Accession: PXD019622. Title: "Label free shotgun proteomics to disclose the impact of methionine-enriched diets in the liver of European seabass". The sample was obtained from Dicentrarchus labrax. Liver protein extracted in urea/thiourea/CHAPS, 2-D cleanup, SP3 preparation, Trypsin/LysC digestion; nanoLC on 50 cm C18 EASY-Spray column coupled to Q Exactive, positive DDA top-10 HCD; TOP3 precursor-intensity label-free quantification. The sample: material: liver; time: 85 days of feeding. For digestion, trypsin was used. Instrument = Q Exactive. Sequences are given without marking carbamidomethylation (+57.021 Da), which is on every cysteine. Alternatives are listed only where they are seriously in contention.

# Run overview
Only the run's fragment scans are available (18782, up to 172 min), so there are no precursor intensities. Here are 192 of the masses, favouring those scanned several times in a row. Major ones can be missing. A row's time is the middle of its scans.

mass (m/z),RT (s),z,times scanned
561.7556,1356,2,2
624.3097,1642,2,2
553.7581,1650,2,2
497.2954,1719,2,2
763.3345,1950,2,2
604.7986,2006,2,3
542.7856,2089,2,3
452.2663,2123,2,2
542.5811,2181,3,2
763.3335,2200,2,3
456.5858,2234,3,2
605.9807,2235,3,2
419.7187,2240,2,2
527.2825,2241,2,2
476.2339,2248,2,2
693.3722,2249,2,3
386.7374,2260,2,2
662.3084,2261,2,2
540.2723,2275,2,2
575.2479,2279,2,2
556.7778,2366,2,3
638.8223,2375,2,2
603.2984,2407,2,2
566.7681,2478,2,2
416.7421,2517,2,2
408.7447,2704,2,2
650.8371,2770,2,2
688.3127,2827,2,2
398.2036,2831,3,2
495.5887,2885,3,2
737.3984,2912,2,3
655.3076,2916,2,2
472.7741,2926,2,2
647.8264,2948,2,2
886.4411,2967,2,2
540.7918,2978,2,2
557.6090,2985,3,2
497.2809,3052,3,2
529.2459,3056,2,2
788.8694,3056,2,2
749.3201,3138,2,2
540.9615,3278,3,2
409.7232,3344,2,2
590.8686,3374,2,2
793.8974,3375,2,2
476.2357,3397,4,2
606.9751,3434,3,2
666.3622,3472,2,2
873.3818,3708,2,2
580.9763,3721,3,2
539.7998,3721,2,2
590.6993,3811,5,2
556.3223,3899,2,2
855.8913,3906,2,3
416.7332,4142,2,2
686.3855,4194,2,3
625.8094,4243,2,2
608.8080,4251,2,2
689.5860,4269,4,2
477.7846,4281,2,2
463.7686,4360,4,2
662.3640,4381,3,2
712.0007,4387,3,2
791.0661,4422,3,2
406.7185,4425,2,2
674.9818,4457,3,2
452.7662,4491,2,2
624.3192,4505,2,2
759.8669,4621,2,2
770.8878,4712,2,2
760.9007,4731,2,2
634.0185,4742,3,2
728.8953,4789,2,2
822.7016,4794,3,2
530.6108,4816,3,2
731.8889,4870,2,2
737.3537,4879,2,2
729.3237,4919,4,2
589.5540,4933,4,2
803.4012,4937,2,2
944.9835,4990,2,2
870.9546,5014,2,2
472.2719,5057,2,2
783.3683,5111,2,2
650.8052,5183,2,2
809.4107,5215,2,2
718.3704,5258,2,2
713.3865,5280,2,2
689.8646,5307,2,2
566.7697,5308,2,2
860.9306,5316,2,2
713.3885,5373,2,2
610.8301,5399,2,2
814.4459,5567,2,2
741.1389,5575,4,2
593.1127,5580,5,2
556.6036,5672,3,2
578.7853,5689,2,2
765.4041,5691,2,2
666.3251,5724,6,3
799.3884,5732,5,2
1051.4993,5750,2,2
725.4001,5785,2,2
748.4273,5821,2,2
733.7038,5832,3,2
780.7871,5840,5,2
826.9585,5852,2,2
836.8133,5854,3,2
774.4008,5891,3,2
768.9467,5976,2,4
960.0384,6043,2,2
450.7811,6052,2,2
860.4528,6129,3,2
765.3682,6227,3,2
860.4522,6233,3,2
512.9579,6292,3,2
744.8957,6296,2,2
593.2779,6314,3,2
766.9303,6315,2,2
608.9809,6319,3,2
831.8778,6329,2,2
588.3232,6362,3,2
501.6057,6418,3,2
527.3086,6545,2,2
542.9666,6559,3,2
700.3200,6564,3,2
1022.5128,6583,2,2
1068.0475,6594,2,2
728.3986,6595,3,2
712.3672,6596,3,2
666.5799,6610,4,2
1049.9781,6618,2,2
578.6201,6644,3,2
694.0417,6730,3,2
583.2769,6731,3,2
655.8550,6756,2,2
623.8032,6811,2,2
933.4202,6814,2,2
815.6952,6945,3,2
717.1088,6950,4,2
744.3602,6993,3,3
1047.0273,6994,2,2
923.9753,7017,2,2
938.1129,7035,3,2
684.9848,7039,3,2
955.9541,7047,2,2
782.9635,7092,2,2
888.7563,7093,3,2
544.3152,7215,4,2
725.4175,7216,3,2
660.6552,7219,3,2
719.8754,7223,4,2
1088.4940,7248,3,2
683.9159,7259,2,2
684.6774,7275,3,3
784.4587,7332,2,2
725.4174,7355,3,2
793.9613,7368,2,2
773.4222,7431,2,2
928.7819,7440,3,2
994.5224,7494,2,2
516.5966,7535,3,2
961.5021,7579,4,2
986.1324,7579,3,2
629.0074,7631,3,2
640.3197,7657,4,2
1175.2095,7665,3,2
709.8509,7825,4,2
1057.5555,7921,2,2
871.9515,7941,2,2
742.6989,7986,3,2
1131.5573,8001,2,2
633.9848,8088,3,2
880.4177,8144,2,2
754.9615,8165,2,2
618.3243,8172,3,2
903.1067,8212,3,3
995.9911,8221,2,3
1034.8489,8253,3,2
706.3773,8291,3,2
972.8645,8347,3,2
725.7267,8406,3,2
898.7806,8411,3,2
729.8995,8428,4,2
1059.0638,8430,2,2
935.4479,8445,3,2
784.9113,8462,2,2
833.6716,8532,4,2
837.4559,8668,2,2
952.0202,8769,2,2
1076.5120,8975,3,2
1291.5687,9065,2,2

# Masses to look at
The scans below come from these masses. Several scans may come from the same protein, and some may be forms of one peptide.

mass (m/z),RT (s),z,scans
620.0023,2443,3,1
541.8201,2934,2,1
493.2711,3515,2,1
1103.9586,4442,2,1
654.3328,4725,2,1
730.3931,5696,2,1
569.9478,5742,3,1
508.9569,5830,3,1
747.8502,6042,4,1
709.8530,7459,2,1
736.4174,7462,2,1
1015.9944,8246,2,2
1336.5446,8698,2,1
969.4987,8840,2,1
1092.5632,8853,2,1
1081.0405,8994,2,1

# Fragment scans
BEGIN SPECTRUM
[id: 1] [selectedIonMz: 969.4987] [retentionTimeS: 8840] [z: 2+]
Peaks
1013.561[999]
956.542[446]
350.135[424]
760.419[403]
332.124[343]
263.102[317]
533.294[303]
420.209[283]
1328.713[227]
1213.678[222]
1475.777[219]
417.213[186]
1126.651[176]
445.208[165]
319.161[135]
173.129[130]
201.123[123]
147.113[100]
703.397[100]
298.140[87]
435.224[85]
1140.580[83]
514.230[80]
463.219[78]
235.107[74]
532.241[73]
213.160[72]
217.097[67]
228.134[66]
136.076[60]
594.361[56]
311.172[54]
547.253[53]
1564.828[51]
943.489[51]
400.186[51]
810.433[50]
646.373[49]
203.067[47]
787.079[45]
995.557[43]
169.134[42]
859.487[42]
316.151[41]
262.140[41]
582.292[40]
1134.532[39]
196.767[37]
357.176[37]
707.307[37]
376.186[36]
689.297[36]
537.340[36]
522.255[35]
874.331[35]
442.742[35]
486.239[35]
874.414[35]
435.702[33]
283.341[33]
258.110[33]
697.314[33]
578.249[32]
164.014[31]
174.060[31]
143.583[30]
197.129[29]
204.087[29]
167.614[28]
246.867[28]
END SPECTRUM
Annotated peaks: 147.113 y1; 169.134 internal PV-CO; 173.129 internal SI-CO; 197.129 internal PV; 201.123 internal SI; 203.067 internal DS; 228.134 internal GGI; 235.107 a2; 262.140 y2; 263.102 b2; 298.140 internal DSI-H2O; 311.172 internal GPVG; 316.151 internal DSI; 319.161 y3; 332.124 b3-H2O; 350.135 b3; 376.186 internal IFD; 420.209 y4; 435.224 a4; 445.208 b4-H2O; 463.219 b4; 533.294 y5; 537.340 internal PVGGIL; 646.373 y6; 703.397 y7; 707.307 b6-H2O; 760.419 y8; 859.487 y9; 956.542 y10; 995.557 y11-H2O; 1013.561 y11; 1126.651 y12; 1213.678 y13; 1328.713 y14; 1475.777 y15
Peptide call: FDSIFDSLGPVGGILTGDK - near certain, 99%
From: Epidermal growth factor receptor pathway substrate 15 (A0A8C4IVS3)

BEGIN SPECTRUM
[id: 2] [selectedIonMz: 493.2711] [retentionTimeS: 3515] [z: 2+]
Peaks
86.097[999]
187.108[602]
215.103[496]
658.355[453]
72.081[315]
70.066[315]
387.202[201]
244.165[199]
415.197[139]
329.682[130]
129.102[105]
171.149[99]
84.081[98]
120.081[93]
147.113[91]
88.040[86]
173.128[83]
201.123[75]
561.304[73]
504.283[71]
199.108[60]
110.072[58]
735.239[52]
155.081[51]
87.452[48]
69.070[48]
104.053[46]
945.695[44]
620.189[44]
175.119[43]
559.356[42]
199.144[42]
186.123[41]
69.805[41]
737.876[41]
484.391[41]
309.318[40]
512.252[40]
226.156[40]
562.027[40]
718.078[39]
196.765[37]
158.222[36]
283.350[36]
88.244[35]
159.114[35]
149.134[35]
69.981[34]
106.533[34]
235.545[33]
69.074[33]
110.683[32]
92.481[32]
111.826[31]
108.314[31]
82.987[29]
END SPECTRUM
Annotated peaks: 70.066 P immonium; 72.081 V immonium; 84.081 K-NH3 immonium; 86.097 L/I immonium; 88.040 a1; 129.102 y1-H2O; 147.113 y1; 155.081 internal PG; 187.108 a2; 215.103 b2; 226.156 y2-H2O; 244.165 y2; 329.682 y6²⁺; 415.197 internal PGPY; 504.283 y4; 512.252 internal PGPYP; 561.304 y5; 658.355 y6
Peptide call: DVIPGPYPK - near certain, 99%
From: NADH dehydrogenase [ubiquinone] 1 beta subcomplex subunit 8, mitochondrial (A0A8P4FUX1)

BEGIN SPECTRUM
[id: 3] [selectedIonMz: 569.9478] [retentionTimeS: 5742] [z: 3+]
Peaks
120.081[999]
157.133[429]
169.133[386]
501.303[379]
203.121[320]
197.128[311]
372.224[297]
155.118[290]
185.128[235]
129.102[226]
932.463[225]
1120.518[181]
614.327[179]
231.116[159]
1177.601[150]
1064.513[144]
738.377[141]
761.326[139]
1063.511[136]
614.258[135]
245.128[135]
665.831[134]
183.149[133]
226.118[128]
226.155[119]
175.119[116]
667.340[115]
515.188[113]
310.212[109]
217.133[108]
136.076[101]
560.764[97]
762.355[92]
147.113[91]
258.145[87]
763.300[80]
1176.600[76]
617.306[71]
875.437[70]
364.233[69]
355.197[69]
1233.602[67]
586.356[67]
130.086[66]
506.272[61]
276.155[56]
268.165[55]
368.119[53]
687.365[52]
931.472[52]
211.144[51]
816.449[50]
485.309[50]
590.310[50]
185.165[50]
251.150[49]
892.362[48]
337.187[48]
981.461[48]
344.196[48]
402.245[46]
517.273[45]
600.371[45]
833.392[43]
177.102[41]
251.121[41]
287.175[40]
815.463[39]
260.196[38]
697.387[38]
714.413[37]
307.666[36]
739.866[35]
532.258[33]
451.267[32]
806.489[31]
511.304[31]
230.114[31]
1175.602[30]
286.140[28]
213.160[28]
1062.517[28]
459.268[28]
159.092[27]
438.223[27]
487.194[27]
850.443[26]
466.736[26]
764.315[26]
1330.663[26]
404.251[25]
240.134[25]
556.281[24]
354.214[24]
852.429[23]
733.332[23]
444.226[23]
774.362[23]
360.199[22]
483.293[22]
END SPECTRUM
Annotated peaks: 120.081 F immonium; 136.076 Y immonium; 175.119 y1; 203.121 a2; 231.116 b2; 268.165 internal PLG; 438.223 y7²⁺; 444.226 y12³⁺; 451.267 y3; 466.736 y8²⁺; 532.258 y9²⁺; 560.764 y10²⁺; 617.306 y11²⁺; 665.831 y12²⁺; 667.340 y5; 738.377 y6; 875.437 y7; 932.463 y8; 1063.511 y9; 1064.513 y9 M+1; 1120.518 y10; 1233.602 y11; 1330.663 y12
Peptide call: VMFPLGMGHASEYIR - near certain, 99%
From: Ubiquinone biosynthesis monooxygenase COQ6, mitochondrial (COQ6, A0A8C4F4T4)

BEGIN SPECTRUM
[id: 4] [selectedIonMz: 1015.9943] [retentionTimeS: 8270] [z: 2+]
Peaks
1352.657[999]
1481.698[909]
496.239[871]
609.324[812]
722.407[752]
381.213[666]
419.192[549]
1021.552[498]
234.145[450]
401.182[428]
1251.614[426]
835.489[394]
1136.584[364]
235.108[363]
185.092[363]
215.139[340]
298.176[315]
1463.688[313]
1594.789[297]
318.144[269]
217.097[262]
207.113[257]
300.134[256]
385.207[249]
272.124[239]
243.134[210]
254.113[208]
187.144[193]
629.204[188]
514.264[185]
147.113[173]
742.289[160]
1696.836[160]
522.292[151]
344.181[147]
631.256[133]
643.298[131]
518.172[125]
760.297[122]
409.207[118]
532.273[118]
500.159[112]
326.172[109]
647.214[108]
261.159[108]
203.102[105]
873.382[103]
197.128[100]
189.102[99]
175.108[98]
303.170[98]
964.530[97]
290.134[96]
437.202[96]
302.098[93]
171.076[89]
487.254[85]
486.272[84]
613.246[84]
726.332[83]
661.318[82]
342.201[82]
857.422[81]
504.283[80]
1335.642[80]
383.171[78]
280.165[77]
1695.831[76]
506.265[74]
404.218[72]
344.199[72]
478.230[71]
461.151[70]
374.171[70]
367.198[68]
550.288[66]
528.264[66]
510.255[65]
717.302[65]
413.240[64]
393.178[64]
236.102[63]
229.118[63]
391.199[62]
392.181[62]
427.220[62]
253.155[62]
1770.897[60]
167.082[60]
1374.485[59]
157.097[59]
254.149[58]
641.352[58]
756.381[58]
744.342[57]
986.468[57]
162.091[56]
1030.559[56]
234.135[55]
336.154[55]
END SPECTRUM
Annotated peaks: 147.113 y1; 175.108 internal TT-CO; 185.092 internal TT-H2O; 187.144 internal TL-CO; 197.128 internal TL-H2O; 203.102 internal TT; 207.113 a2; 215.139 internal TL; 217.097 b2-H2O; 229.118 internal LD; 234.145 y2; 235.108 b2; 243.134 internal LE; 272.124 internal STT-H2O; 290.134 internal STT; 302.098 internal DGE; 318.144 b3-H2O; 326.172 internal TLE-H2O; 336.154 b3; 342.201 internal LLD; 344.181 internal TLE; 381.213 y3; 409.207 a4; 413.240 internal GEIL; 419.192 b4-H2O; 437.202 b4; 461.151 internal ETDD; 478.230 y4-H2O; 496.239 y4; 522.292 a5; 532.273 b5-H2O; 550.288 b5; 609.324 y5; 661.318 b6-H2O; 722.407 y6; 835.489 y7; 964.530 y8; 1021.552 y9; 1136.584 y10; 1251.614 y11; 1335.642 y12-NH3; 1352.657 y12; 1463.688 y13-H2O; 1481.698 y13; 1594.789 y14; 1695.831 y15
Peptide call: FSTTLETDDGEILLDFSK - near certain, 99%
From: Glucose-6-phosphate isomerase (gpia, A0A8C4GXS2)

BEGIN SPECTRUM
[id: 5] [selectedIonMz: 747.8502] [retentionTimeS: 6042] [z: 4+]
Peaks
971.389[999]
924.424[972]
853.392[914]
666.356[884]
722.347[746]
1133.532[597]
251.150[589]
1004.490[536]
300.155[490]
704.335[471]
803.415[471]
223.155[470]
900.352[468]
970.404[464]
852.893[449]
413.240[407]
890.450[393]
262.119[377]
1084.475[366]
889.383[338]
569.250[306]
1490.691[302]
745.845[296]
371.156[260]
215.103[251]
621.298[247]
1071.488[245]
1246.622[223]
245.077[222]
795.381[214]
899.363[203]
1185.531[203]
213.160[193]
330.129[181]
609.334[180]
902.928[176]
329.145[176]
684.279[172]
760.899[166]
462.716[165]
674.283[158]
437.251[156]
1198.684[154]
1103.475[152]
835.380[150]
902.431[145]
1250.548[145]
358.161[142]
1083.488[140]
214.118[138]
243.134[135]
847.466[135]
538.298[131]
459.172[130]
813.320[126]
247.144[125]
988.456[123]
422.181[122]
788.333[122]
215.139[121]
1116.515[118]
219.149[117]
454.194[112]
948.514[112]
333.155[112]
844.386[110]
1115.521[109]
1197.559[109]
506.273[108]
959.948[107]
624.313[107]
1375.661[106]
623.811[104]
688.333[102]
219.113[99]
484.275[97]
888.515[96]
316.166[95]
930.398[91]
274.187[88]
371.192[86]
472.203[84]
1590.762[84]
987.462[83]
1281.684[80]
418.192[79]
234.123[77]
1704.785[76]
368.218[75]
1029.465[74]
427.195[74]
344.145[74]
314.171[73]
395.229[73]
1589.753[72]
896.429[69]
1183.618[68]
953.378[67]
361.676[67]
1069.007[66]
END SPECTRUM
Annotated peaks: 214.118 internal NV; 215.103 internal VD; 215.139 internal EL-CO; 219.113 internal AF; 223.155 a2; 234.123 internal FN-CO; 243.134 internal EL; 245.077 internal DE; 251.150 b2; 262.119 internal FN; 274.187 y2; 314.171 internal VDV; 329.145 internal NVD; 330.129 internal DVD; 333.155 internal AFN; 344.145 internal VDE; 358.161 internal DEL; 361.676 b7²⁺; 371.156 internal PSAD; 418.192 b8-H2O²⁺; 427.195 b8²⁺; 437.251 y3; 459.172 internal DVDE; 462.716 b9²⁺; 472.203 internal PSADT; 506.273 b5; 538.298 y4; 609.334 y5; 621.298 b6; 623.811 y11²⁺; 624.313 y11²⁺ M+1; 666.356 y6; 688.333 y12²⁺; 704.335 b7-H2O; 722.347 b7; 745.845 y13²⁺; 795.381 y14²⁺; 803.415 y7; 835.380 b8-H2O; 844.386 y15-NH3²⁺; 852.893 y15²⁺; 853.392 b8; 890.450 y8; 896.429 a9; 902.431 y16²⁺; 902.928 y16²⁺ M+1; 924.424 b9; 987.462 y9-NH3; 1004.490 y9; 1071.488 b10; 1084.475 b20-H2O²⁺; 1115.521 y10-H2O; 1116.515 y10-NH3; 1133.532 y10; 1185.531 b11; 1246.622 y11; 1375.661 y12; 1490.691 y13; 1589.753 y14; 1590.762 y14 M+1; 1704.785 y15
Peptide call: HLPSADTMAFNVDVDELENSHGATYVR - near certain, 99%
From: Signal recognition particle subunit SRP72 (srp72, A0A8C4EPP8)

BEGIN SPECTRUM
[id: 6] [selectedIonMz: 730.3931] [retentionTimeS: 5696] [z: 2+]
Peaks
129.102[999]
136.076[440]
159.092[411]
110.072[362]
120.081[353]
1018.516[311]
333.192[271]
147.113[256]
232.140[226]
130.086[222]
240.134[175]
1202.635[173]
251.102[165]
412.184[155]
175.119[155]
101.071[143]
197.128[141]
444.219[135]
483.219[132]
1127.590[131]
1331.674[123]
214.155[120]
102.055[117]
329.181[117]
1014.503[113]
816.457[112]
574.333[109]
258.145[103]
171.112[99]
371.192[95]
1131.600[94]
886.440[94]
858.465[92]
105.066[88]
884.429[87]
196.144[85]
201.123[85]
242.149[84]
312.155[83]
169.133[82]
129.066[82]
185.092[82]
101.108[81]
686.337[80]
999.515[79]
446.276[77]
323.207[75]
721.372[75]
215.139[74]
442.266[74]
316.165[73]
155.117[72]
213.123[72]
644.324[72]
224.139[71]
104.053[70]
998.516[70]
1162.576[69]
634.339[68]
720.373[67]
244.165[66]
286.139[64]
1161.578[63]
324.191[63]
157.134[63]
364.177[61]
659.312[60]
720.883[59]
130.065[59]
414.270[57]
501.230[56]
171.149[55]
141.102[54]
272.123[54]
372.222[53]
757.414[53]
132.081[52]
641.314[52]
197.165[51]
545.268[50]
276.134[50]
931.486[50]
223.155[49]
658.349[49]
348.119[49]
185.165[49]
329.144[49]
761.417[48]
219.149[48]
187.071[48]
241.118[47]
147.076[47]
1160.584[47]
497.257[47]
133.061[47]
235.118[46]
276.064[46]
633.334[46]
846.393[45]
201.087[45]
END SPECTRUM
Annotated peaks: 101.071 Q immonium; 101.108 a1; 102.055 E immonium; 129.102 y1-H2O; 130.086 y1-NH3; 147.113 y1; 159.092 W immonium; 240.134 b2-H2O; 241.118 b2-NH3; 258.145 b2; 312.155 b3-NH3; 316.165 y2-NH3; 329.181 b3; 333.192 y2; 371.192 internal LEQ; 414.270 a4; 442.266 b4; 446.276 y3; 574.333 y4; 644.324 b6; 757.414 b7; 816.457 y6; 931.486 y7; 1014.503 b9; 1018.516 y8; 1127.590 b10; 1131.600 y9; 1202.635 y10; 1331.674 y11
Peptide call: KEAISDLEQLWK - near certain, 99%
From: Signal recognition particle subunit SRP72 (srp72, A0A8C4EPP8)

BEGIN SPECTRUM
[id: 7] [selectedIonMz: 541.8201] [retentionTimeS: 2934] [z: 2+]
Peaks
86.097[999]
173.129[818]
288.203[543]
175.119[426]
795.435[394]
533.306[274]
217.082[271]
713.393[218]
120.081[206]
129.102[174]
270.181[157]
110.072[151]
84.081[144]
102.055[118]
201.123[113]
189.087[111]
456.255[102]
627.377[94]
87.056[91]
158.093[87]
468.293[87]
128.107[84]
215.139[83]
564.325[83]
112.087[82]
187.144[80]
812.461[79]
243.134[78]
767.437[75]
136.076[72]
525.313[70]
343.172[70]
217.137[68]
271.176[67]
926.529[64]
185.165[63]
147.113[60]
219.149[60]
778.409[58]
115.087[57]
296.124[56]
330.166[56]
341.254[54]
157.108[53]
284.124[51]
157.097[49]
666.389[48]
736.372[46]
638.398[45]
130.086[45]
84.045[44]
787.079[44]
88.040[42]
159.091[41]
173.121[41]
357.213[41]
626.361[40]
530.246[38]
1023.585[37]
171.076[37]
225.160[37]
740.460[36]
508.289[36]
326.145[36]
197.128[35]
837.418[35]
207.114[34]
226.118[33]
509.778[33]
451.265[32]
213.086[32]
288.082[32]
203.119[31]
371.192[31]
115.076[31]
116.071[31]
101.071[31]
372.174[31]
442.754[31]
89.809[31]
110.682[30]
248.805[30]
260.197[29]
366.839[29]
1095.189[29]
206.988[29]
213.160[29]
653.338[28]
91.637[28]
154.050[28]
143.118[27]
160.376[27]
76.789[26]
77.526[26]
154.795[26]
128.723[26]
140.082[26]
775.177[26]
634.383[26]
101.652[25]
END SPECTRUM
Annotated peaks: 84.045 E-H2O immonium; 86.097 L/I immonium; 102.055 E immonium; 112.087 R-NH3 immonium; 157.108 y1-H2O; 158.093 y1-NH3; 175.119 y1; 271.176 y2-NH3; 288.203 y2; 326.145 b3-NH3; 343.172 b3; 456.255 b4; 533.306 parent-NH3²⁺; 627.377 y5; 638.398 a6; 666.389 b6; 740.460 y6; 767.437 a7; 778.409 b7-NH3; 795.435 b7; 926.529 y8
Peptide call: RGEIPLELR - near certain, 99%
From: NSFL1 cofactor p47 (NSFL1C, A0A8C4HUN8)

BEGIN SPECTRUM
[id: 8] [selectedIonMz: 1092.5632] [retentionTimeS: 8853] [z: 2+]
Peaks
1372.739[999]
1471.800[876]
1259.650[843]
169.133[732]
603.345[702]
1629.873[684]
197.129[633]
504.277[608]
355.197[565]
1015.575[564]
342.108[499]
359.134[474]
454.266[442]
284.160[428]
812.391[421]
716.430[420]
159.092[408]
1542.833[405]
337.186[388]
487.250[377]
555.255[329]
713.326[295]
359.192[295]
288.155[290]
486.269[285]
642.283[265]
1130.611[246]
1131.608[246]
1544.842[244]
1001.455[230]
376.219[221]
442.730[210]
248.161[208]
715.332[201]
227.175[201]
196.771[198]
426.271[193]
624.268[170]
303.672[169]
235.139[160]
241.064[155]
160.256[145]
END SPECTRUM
Annotated peaks: 159.092 W immonium; 169.133 internal PV-CO; 197.129 internal PV; 227.175 internal LL; 248.161 y2; 284.160 internal PVS; 355.197 internal PVSA; 359.134 b3; 359.192 y3-NH3; 376.219 y3; 454.266 internal PVSAV; 486.269 y4-H2O; 487.250 y4-NH3; 504.277 y4; 555.255 b5; 603.345 y5; 642.283 b6; 713.326 b7; 716.430 y6; 812.391 b8; 1015.575 y9; 1130.611 y10; 1131.608 y10 M+1; 1259.650 y11; 1372.739 y12; 1471.800 y13; 1542.833 y14; 1629.873 y15
Peptide call: WGDPVSAVLEDGELLVQQTK - near certain, 99%
From: Vesicle-fusing ATPase (A0A8C4I641)

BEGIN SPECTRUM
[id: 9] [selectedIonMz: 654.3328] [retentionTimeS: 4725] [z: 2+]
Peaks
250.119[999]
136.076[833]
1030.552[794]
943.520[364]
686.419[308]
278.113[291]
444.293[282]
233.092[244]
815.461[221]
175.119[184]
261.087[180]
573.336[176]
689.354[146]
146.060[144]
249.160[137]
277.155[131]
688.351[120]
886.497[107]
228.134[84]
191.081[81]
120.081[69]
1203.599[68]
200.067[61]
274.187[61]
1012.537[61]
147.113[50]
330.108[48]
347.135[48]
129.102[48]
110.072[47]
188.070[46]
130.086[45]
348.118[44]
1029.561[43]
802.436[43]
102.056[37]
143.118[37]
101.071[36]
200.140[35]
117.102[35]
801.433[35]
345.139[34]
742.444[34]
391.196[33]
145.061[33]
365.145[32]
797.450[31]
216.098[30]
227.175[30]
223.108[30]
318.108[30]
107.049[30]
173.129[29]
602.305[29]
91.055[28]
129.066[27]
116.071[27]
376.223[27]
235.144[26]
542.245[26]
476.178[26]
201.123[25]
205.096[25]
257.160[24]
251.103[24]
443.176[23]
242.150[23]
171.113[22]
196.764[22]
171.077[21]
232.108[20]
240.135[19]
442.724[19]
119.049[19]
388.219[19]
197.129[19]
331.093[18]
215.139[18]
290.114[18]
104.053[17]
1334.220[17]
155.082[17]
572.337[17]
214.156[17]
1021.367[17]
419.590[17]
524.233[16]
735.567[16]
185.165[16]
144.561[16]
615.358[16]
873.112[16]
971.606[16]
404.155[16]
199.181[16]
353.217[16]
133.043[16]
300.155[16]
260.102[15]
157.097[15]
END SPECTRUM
Annotated peaks: 101.071 internal GA-CO; 102.056 E immonium; 129.066 internal GA; 136.076 Y immonium; 143.118 internal GL-CO; 145.061 internal SG; 171.113 internal GL; 175.119 y1; 216.098 internal SGA; 223.108 internal YS-CO; 233.092 internal YS-H2O; 250.119 a2; 251.103 internal YS; 257.160 y2-NH3; 260.102 b2-H2O; 261.087 b2-NH3; 274.187 y2; 278.113 b2; 300.155 internal LEG; 345.139 internal SGAE; 347.135 b3-H2O; 348.118 b3-NH3; 365.145 b3; 404.155 b4-H2O; 444.293 y4; 476.178 b5-NH3; 573.336 y5; 686.419 y6; 797.450 y7-H2O; 815.461 y7; 886.497 y8; 943.520 y9; 1012.537 y10-H2O; 1030.552 y10
Peptide call: NYSGAELEGLVR - near certain, 99%
From: Vesicle-fusing ATPase (A0A8C4I641)

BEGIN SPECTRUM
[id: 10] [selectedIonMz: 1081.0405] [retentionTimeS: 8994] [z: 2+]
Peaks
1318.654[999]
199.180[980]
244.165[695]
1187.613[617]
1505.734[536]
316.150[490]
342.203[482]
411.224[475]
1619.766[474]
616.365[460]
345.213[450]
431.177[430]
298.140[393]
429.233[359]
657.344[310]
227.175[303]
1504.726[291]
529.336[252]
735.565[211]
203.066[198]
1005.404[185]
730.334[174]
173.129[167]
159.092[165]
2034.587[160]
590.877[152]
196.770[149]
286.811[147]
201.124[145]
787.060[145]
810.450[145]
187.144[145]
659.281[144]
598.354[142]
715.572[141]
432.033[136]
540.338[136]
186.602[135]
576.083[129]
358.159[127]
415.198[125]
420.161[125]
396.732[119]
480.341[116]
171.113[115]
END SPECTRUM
Annotated peaks: 159.092 W immonium; 173.129 internal SL-CO; 199.180 a2; 201.124 internal SL; 203.066 internal DS; 227.175 b2; 244.165 y2; 298.140 internal IDS-H2O; 316.150 internal IDS; 342.203 b3; 345.213 y3; 358.159 internal DEL; 411.224 b4-H2O; 415.198 internal LDW; 429.233 b4; 431.177 internal DSLD; 529.336 y5; 598.354 y6-H2O; 616.365 y6; 657.344 b6; 1187.613 y11; 1318.654 y12; 1504.726 y13; 1619.766 y14
Peptide call: LIDSLDWMDDELVSALTPK - near certain, 99%
From: Fatty acyl-CoA reductase (far1, A0A8C4I1S5)

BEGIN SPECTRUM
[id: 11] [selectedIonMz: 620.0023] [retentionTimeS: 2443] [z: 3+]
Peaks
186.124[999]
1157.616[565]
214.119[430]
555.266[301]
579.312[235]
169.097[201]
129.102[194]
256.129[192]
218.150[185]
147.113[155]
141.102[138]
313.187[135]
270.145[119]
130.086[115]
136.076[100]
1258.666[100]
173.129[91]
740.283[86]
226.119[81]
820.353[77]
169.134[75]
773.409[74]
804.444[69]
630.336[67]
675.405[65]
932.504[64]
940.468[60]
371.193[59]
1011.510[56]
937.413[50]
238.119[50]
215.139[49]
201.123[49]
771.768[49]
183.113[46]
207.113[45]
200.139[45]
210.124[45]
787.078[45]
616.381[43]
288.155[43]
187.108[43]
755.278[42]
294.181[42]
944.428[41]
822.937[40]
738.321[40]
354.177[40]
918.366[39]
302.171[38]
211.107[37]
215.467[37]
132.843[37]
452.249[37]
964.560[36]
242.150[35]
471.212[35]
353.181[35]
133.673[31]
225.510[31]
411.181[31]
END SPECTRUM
Annotated peaks: 129.102 y1-H2O; 130.086 y1-NH3; 147.113 y1; 169.097 internal VS-H2O; 186.124 a2; 187.108 internal VS; 200.139 y2-H2O; 201.123 y2-NH3; 214.119 b2; 215.139 internal IT; 218.150 y2; 226.119 internal PQ; 270.145 internal SSI-H2O; 288.155 internal SSI; 302.171 internal SIT; 313.187 b3; 354.177 internal PQQ; 579.312 y10²⁺; 675.405 y6; 773.409 y14²⁺; 804.444 y7; 822.937 y15²⁺; 932.504 y8; 1157.616 y10; 1258.666 y11
Peptide call: NVVSSITPQQEKESIAK - near certain, 99%
From: ATP synthase subunit b (atp5pb, A0A8C4I1W6)

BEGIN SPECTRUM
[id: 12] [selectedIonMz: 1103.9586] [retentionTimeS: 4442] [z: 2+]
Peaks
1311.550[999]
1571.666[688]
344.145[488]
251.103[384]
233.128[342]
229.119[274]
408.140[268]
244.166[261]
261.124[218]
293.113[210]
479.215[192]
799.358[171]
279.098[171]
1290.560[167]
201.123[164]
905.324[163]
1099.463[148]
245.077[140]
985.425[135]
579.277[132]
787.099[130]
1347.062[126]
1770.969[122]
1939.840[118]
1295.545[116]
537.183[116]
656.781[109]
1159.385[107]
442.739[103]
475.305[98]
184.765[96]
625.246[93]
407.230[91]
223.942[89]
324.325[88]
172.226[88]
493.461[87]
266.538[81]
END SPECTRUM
Annotated peaks: 201.123 a2; 229.119 b2; 233.128 internal PY-CO; 244.166 y2; 245.077 internal ED; 251.103 internal DY-CO; 261.124 internal PY; 279.098 internal DY; 293.113 internal YE; 344.145 b3; 407.230 y3; 408.140 internal EDY; 537.183 internal EDYE; 579.277 y5; 799.358 y7; 985.425 y9; 1099.463 y10; 1311.550 y12; 1571.666 y14
Peptide call: VEDYEPYPDNGEGYGDYPK - near certain, 99%
From: NADH dehydrogenase [ubiquinone] 1 beta subcomplex subunit 8, mitochondrial (A0A8P4FUX1)

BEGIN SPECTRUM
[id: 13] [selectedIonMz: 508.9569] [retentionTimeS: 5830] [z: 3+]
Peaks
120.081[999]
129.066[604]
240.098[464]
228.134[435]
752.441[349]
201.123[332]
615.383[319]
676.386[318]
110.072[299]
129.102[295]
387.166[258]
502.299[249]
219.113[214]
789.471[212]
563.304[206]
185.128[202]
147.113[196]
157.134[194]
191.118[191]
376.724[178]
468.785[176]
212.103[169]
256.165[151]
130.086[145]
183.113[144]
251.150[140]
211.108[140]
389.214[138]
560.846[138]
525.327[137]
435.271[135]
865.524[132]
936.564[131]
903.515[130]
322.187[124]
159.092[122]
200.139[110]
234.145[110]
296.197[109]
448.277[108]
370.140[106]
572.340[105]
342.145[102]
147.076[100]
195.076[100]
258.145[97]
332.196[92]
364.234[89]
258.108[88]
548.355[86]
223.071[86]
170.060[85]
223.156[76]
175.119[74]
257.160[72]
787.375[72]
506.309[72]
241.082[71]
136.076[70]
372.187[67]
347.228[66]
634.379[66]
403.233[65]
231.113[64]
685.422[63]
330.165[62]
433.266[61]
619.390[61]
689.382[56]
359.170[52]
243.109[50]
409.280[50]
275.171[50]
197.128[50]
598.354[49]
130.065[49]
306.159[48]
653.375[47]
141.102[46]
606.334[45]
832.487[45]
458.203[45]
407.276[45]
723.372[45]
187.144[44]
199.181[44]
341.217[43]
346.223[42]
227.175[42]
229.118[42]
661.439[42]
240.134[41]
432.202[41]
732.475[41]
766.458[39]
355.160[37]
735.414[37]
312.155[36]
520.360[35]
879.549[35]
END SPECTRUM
Annotated peaks: 110.072 H immonium; 120.081 F immonium; 129.102 y1-H2O; 130.086 y1-NH3; 147.113 y1; 240.098 b2-H2O; 241.082 b2-NH3; 256.165 internal ALA; 257.160 y2-H2O; 258.108 b2; 258.145 y2-NH3; 275.171 y2; 322.187 internal ALH; 332.196 internal FAL; 341.217 internal LIN; 364.234 internal LHL; 372.187 y3-NH3; 376.724 y6²⁺; 387.166 b3-H2O; 389.214 y3; 403.233 internal FALA; 433.266 y7²⁺; 435.271 internal LALH; 458.203 b4-H2O; 468.785 y8²⁺; 502.299 y4; 525.327 y9²⁺; 560.846 y10²⁺; 598.354 y5-NH3; 615.383 y5; 634.379 y11²⁺; 735.414 y6-NH3; 752.441 y6; 865.524 y7; 936.564 y8
Peptide call: EQFALALHLINQK - near certain, 99%
From: Epidermal growth factor receptor pathway substrate 15 (A0A8C4IVS3)

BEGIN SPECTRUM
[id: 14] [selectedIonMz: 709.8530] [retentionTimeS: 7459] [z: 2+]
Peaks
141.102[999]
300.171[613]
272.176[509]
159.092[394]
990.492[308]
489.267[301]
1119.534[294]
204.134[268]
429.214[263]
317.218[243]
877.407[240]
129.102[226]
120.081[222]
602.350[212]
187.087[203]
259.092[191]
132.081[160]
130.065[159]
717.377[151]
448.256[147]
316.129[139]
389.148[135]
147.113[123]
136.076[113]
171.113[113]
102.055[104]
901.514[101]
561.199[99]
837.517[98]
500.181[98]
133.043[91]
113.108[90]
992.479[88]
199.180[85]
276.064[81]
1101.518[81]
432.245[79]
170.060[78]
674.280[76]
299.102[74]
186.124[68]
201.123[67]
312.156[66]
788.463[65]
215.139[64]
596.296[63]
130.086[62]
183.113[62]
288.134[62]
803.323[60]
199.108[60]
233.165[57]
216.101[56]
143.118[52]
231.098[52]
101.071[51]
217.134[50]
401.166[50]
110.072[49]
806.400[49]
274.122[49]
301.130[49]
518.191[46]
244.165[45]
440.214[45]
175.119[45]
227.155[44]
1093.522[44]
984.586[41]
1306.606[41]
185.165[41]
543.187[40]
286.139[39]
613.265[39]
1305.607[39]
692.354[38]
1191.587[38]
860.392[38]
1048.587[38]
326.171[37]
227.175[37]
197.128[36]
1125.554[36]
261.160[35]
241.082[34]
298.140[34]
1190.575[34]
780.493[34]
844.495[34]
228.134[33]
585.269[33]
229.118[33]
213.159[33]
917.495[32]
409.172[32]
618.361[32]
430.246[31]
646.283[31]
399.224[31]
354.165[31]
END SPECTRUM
Annotated peaks: 102.055 E immonium; 129.102 y1-H2O; 130.086 y1-NH3; 133.043 C(cam) immonium; 147.113 y1; 159.092 W immonium; 186.124 y2-H2O; 204.134 y2; 272.176 a2; 286.139 internal DIG; 300.171 b2; 317.218 y3; 389.148 internal LCD; 399.224 internal IGDI; 401.166 internal DIGD; 429.214 b3; 432.245 y4; 489.267 y5; 518.191 internal ELCD; 602.350 y6; 717.377 y7; 877.407 y8; 990.492 y9; 1101.518 y10-H2O; 1119.534 y10; 1305.607 y11; 1306.606 y11 M+1
Peptide call: IWELCDIGDIGK - near certain, 99%
From: Epidermal growth factor receptor pathway substrate 15 (A0A8C4IVS3)

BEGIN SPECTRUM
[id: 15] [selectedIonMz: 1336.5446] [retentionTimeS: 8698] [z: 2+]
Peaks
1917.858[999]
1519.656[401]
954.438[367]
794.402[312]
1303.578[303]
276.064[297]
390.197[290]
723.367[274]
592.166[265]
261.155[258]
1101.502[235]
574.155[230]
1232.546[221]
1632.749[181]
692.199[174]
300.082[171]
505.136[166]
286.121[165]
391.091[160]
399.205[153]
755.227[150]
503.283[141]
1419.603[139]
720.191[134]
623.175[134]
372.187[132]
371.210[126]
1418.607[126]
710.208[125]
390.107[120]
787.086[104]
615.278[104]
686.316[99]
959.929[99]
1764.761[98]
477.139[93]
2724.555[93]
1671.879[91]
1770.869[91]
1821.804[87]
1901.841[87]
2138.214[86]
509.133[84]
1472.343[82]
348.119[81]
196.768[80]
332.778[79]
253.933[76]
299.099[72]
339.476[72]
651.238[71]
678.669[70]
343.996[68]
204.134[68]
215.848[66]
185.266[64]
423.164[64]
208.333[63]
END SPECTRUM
Annotated peaks: 204.134 y2; 261.155 y3; 276.064 b2; 286.121 internal PGM; 372.187 y4-H2O; 390.107 internal CDN; 390.197 y4; 391.091 b3; 399.205 internal PGMI; 477.139 a4; 503.283 y5; 505.136 b4; 574.155 b5-H2O; 592.166 b5; 615.278 internal PGMITD; 723.367 y7; 755.227 b6; 794.402 y8; 954.438 y9; 1101.502 y10; 1232.546 y11; 1303.578 y12; 1418.607 y13; 1419.603 y13 M+1; 1519.656 y14; 1632.749 y15; 1917.858 y18
Peptide call: DCDNSYPGMITDAMFCAGYLEGGK - near certain, 99%
From: trypsin (A0A8P4K5A2)

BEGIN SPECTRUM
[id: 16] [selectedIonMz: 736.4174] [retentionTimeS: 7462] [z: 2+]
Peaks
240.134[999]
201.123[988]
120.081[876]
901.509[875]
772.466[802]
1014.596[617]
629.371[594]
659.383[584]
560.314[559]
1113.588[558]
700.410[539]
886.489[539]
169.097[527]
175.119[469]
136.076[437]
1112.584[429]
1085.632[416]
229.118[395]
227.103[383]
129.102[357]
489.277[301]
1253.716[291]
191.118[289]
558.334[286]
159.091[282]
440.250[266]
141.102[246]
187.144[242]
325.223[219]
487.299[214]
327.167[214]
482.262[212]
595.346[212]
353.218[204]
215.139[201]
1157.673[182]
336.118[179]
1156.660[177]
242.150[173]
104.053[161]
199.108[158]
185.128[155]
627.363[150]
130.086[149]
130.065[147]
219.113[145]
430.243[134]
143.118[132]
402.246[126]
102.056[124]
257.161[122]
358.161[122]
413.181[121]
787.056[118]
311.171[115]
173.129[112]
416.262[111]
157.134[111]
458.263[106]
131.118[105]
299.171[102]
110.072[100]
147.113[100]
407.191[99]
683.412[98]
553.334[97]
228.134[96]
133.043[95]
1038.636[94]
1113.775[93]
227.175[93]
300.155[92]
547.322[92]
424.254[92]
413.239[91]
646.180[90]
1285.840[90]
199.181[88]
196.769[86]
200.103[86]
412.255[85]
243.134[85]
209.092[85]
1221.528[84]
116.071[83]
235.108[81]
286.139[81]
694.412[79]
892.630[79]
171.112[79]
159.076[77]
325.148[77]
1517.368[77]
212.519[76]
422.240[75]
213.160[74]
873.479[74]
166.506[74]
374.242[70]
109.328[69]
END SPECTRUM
Annotated peaks: 102.056 E immonium; 120.081 F immonium; 175.119 y1; 191.118 a2; 219.113 b2; 228.134 internal GAV; 240.134 internal PAA; 257.161 y2-NH3; 353.218 internal PAAL; 402.246 y4; 413.239 internal ELVA; 482.262 internal PAALE; 489.277 y5; 560.314 y6; 595.346 internal PAALEL; 627.363 y13²⁺; 659.383 y7; 772.466 y8; 901.509 y9; 1014.596 y10; 1085.632 y11; 1156.660 y12; 1157.673 y12 M+1; 1253.716 y13
Peptide call: AFPAALELVASGAVR - near certain, 99%
From: Trifunctional purine biosynthetic protein adenosine-3 (A0A8C4GQ34)

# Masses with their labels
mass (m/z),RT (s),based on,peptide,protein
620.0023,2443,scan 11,NVVSSITPQQEKESIAK,atp5pb
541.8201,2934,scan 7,RGEIPLELR,NSFL1C
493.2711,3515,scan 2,DVIPGPYPK,"NADH dehydrogenase [ubiquinone] 1 beta subcomplex subunit 8, mitochondrial (A0A8P4FUX1)"
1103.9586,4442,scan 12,VEDYEPYPDNGEGYGDYPK,"NADH dehydrogenase [ubiquinone] 1 beta subcomplex subunit 8, mitochondrial (A0A8P4FUX1)"
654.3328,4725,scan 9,NYSGAELEGLVR,Vesicle-fusing ATPase (A0A8C4I641)
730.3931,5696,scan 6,KEAISDLEQLWK,srp72
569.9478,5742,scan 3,VMFPLGMGHASEYIR,COQ6
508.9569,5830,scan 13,EQFALALHLINQK,Epidermal growth factor receptor pathway substrate 15 (A0A8C4IVS3)
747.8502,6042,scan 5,HLPSADTMAFNVDVDELENSHGATYVR,srp72
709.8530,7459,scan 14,IWELCDIGDIGK,Epidermal growth factor receptor pathway substrate 15 (A0A8C4IVS3)
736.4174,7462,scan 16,AFPAALELVASGAVR,Trifunctional purine biosynthetic protein adenosine-3 (A0A8C4GQ34)
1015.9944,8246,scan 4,FSTTLETDDGEILLDFSK,gpia
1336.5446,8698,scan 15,DCDNSYPGMITDAMFCAGYLEGGK,trypsin (A0A8P4K5A2)
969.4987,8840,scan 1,FDSIFDSLGPVGGILTGDK,Epidermal growth factor receptor pathway substrate 15 (A0A8C4IVS3)
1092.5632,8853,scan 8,WGDPVSAVLEDGELLVQQTK,Vesicle-fusing ATPase (A0A8C4I641)
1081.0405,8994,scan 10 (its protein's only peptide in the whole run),LIDSLDWMDDELVSALTPK,far1 (rests on one peptide)

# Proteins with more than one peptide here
- Scans 1, 13 and 14: 3 peptides of Epidermal growth factor receptor pathway substrate 15 (A0A8C4IVS3). These scans cover residues 127-145, 299-310 and 314-326 of its 1034 residues.
- Scans 2 and 12: 2 peptides of NADH dehydrogenase [ubiquinone] 1 beta subcomplex subunit 8, mitochondrial (A0A8P4FUX1). These scans cover residues 46-54 and 70-88 of its 197 residues.
- Scans 5 and 6: 2 peptides of Signal recognition particle subunit SRP72 (srp72, A0A8C4EPP8). These scans cover residues 465-476 and 506-532 of its 673 residues.
- Scans 8 and 9: 2 peptides of Vesicle-fusing ATPase (A0A8C4I641). These scans cover residues 434-445 and 509-528 of its 856 residues.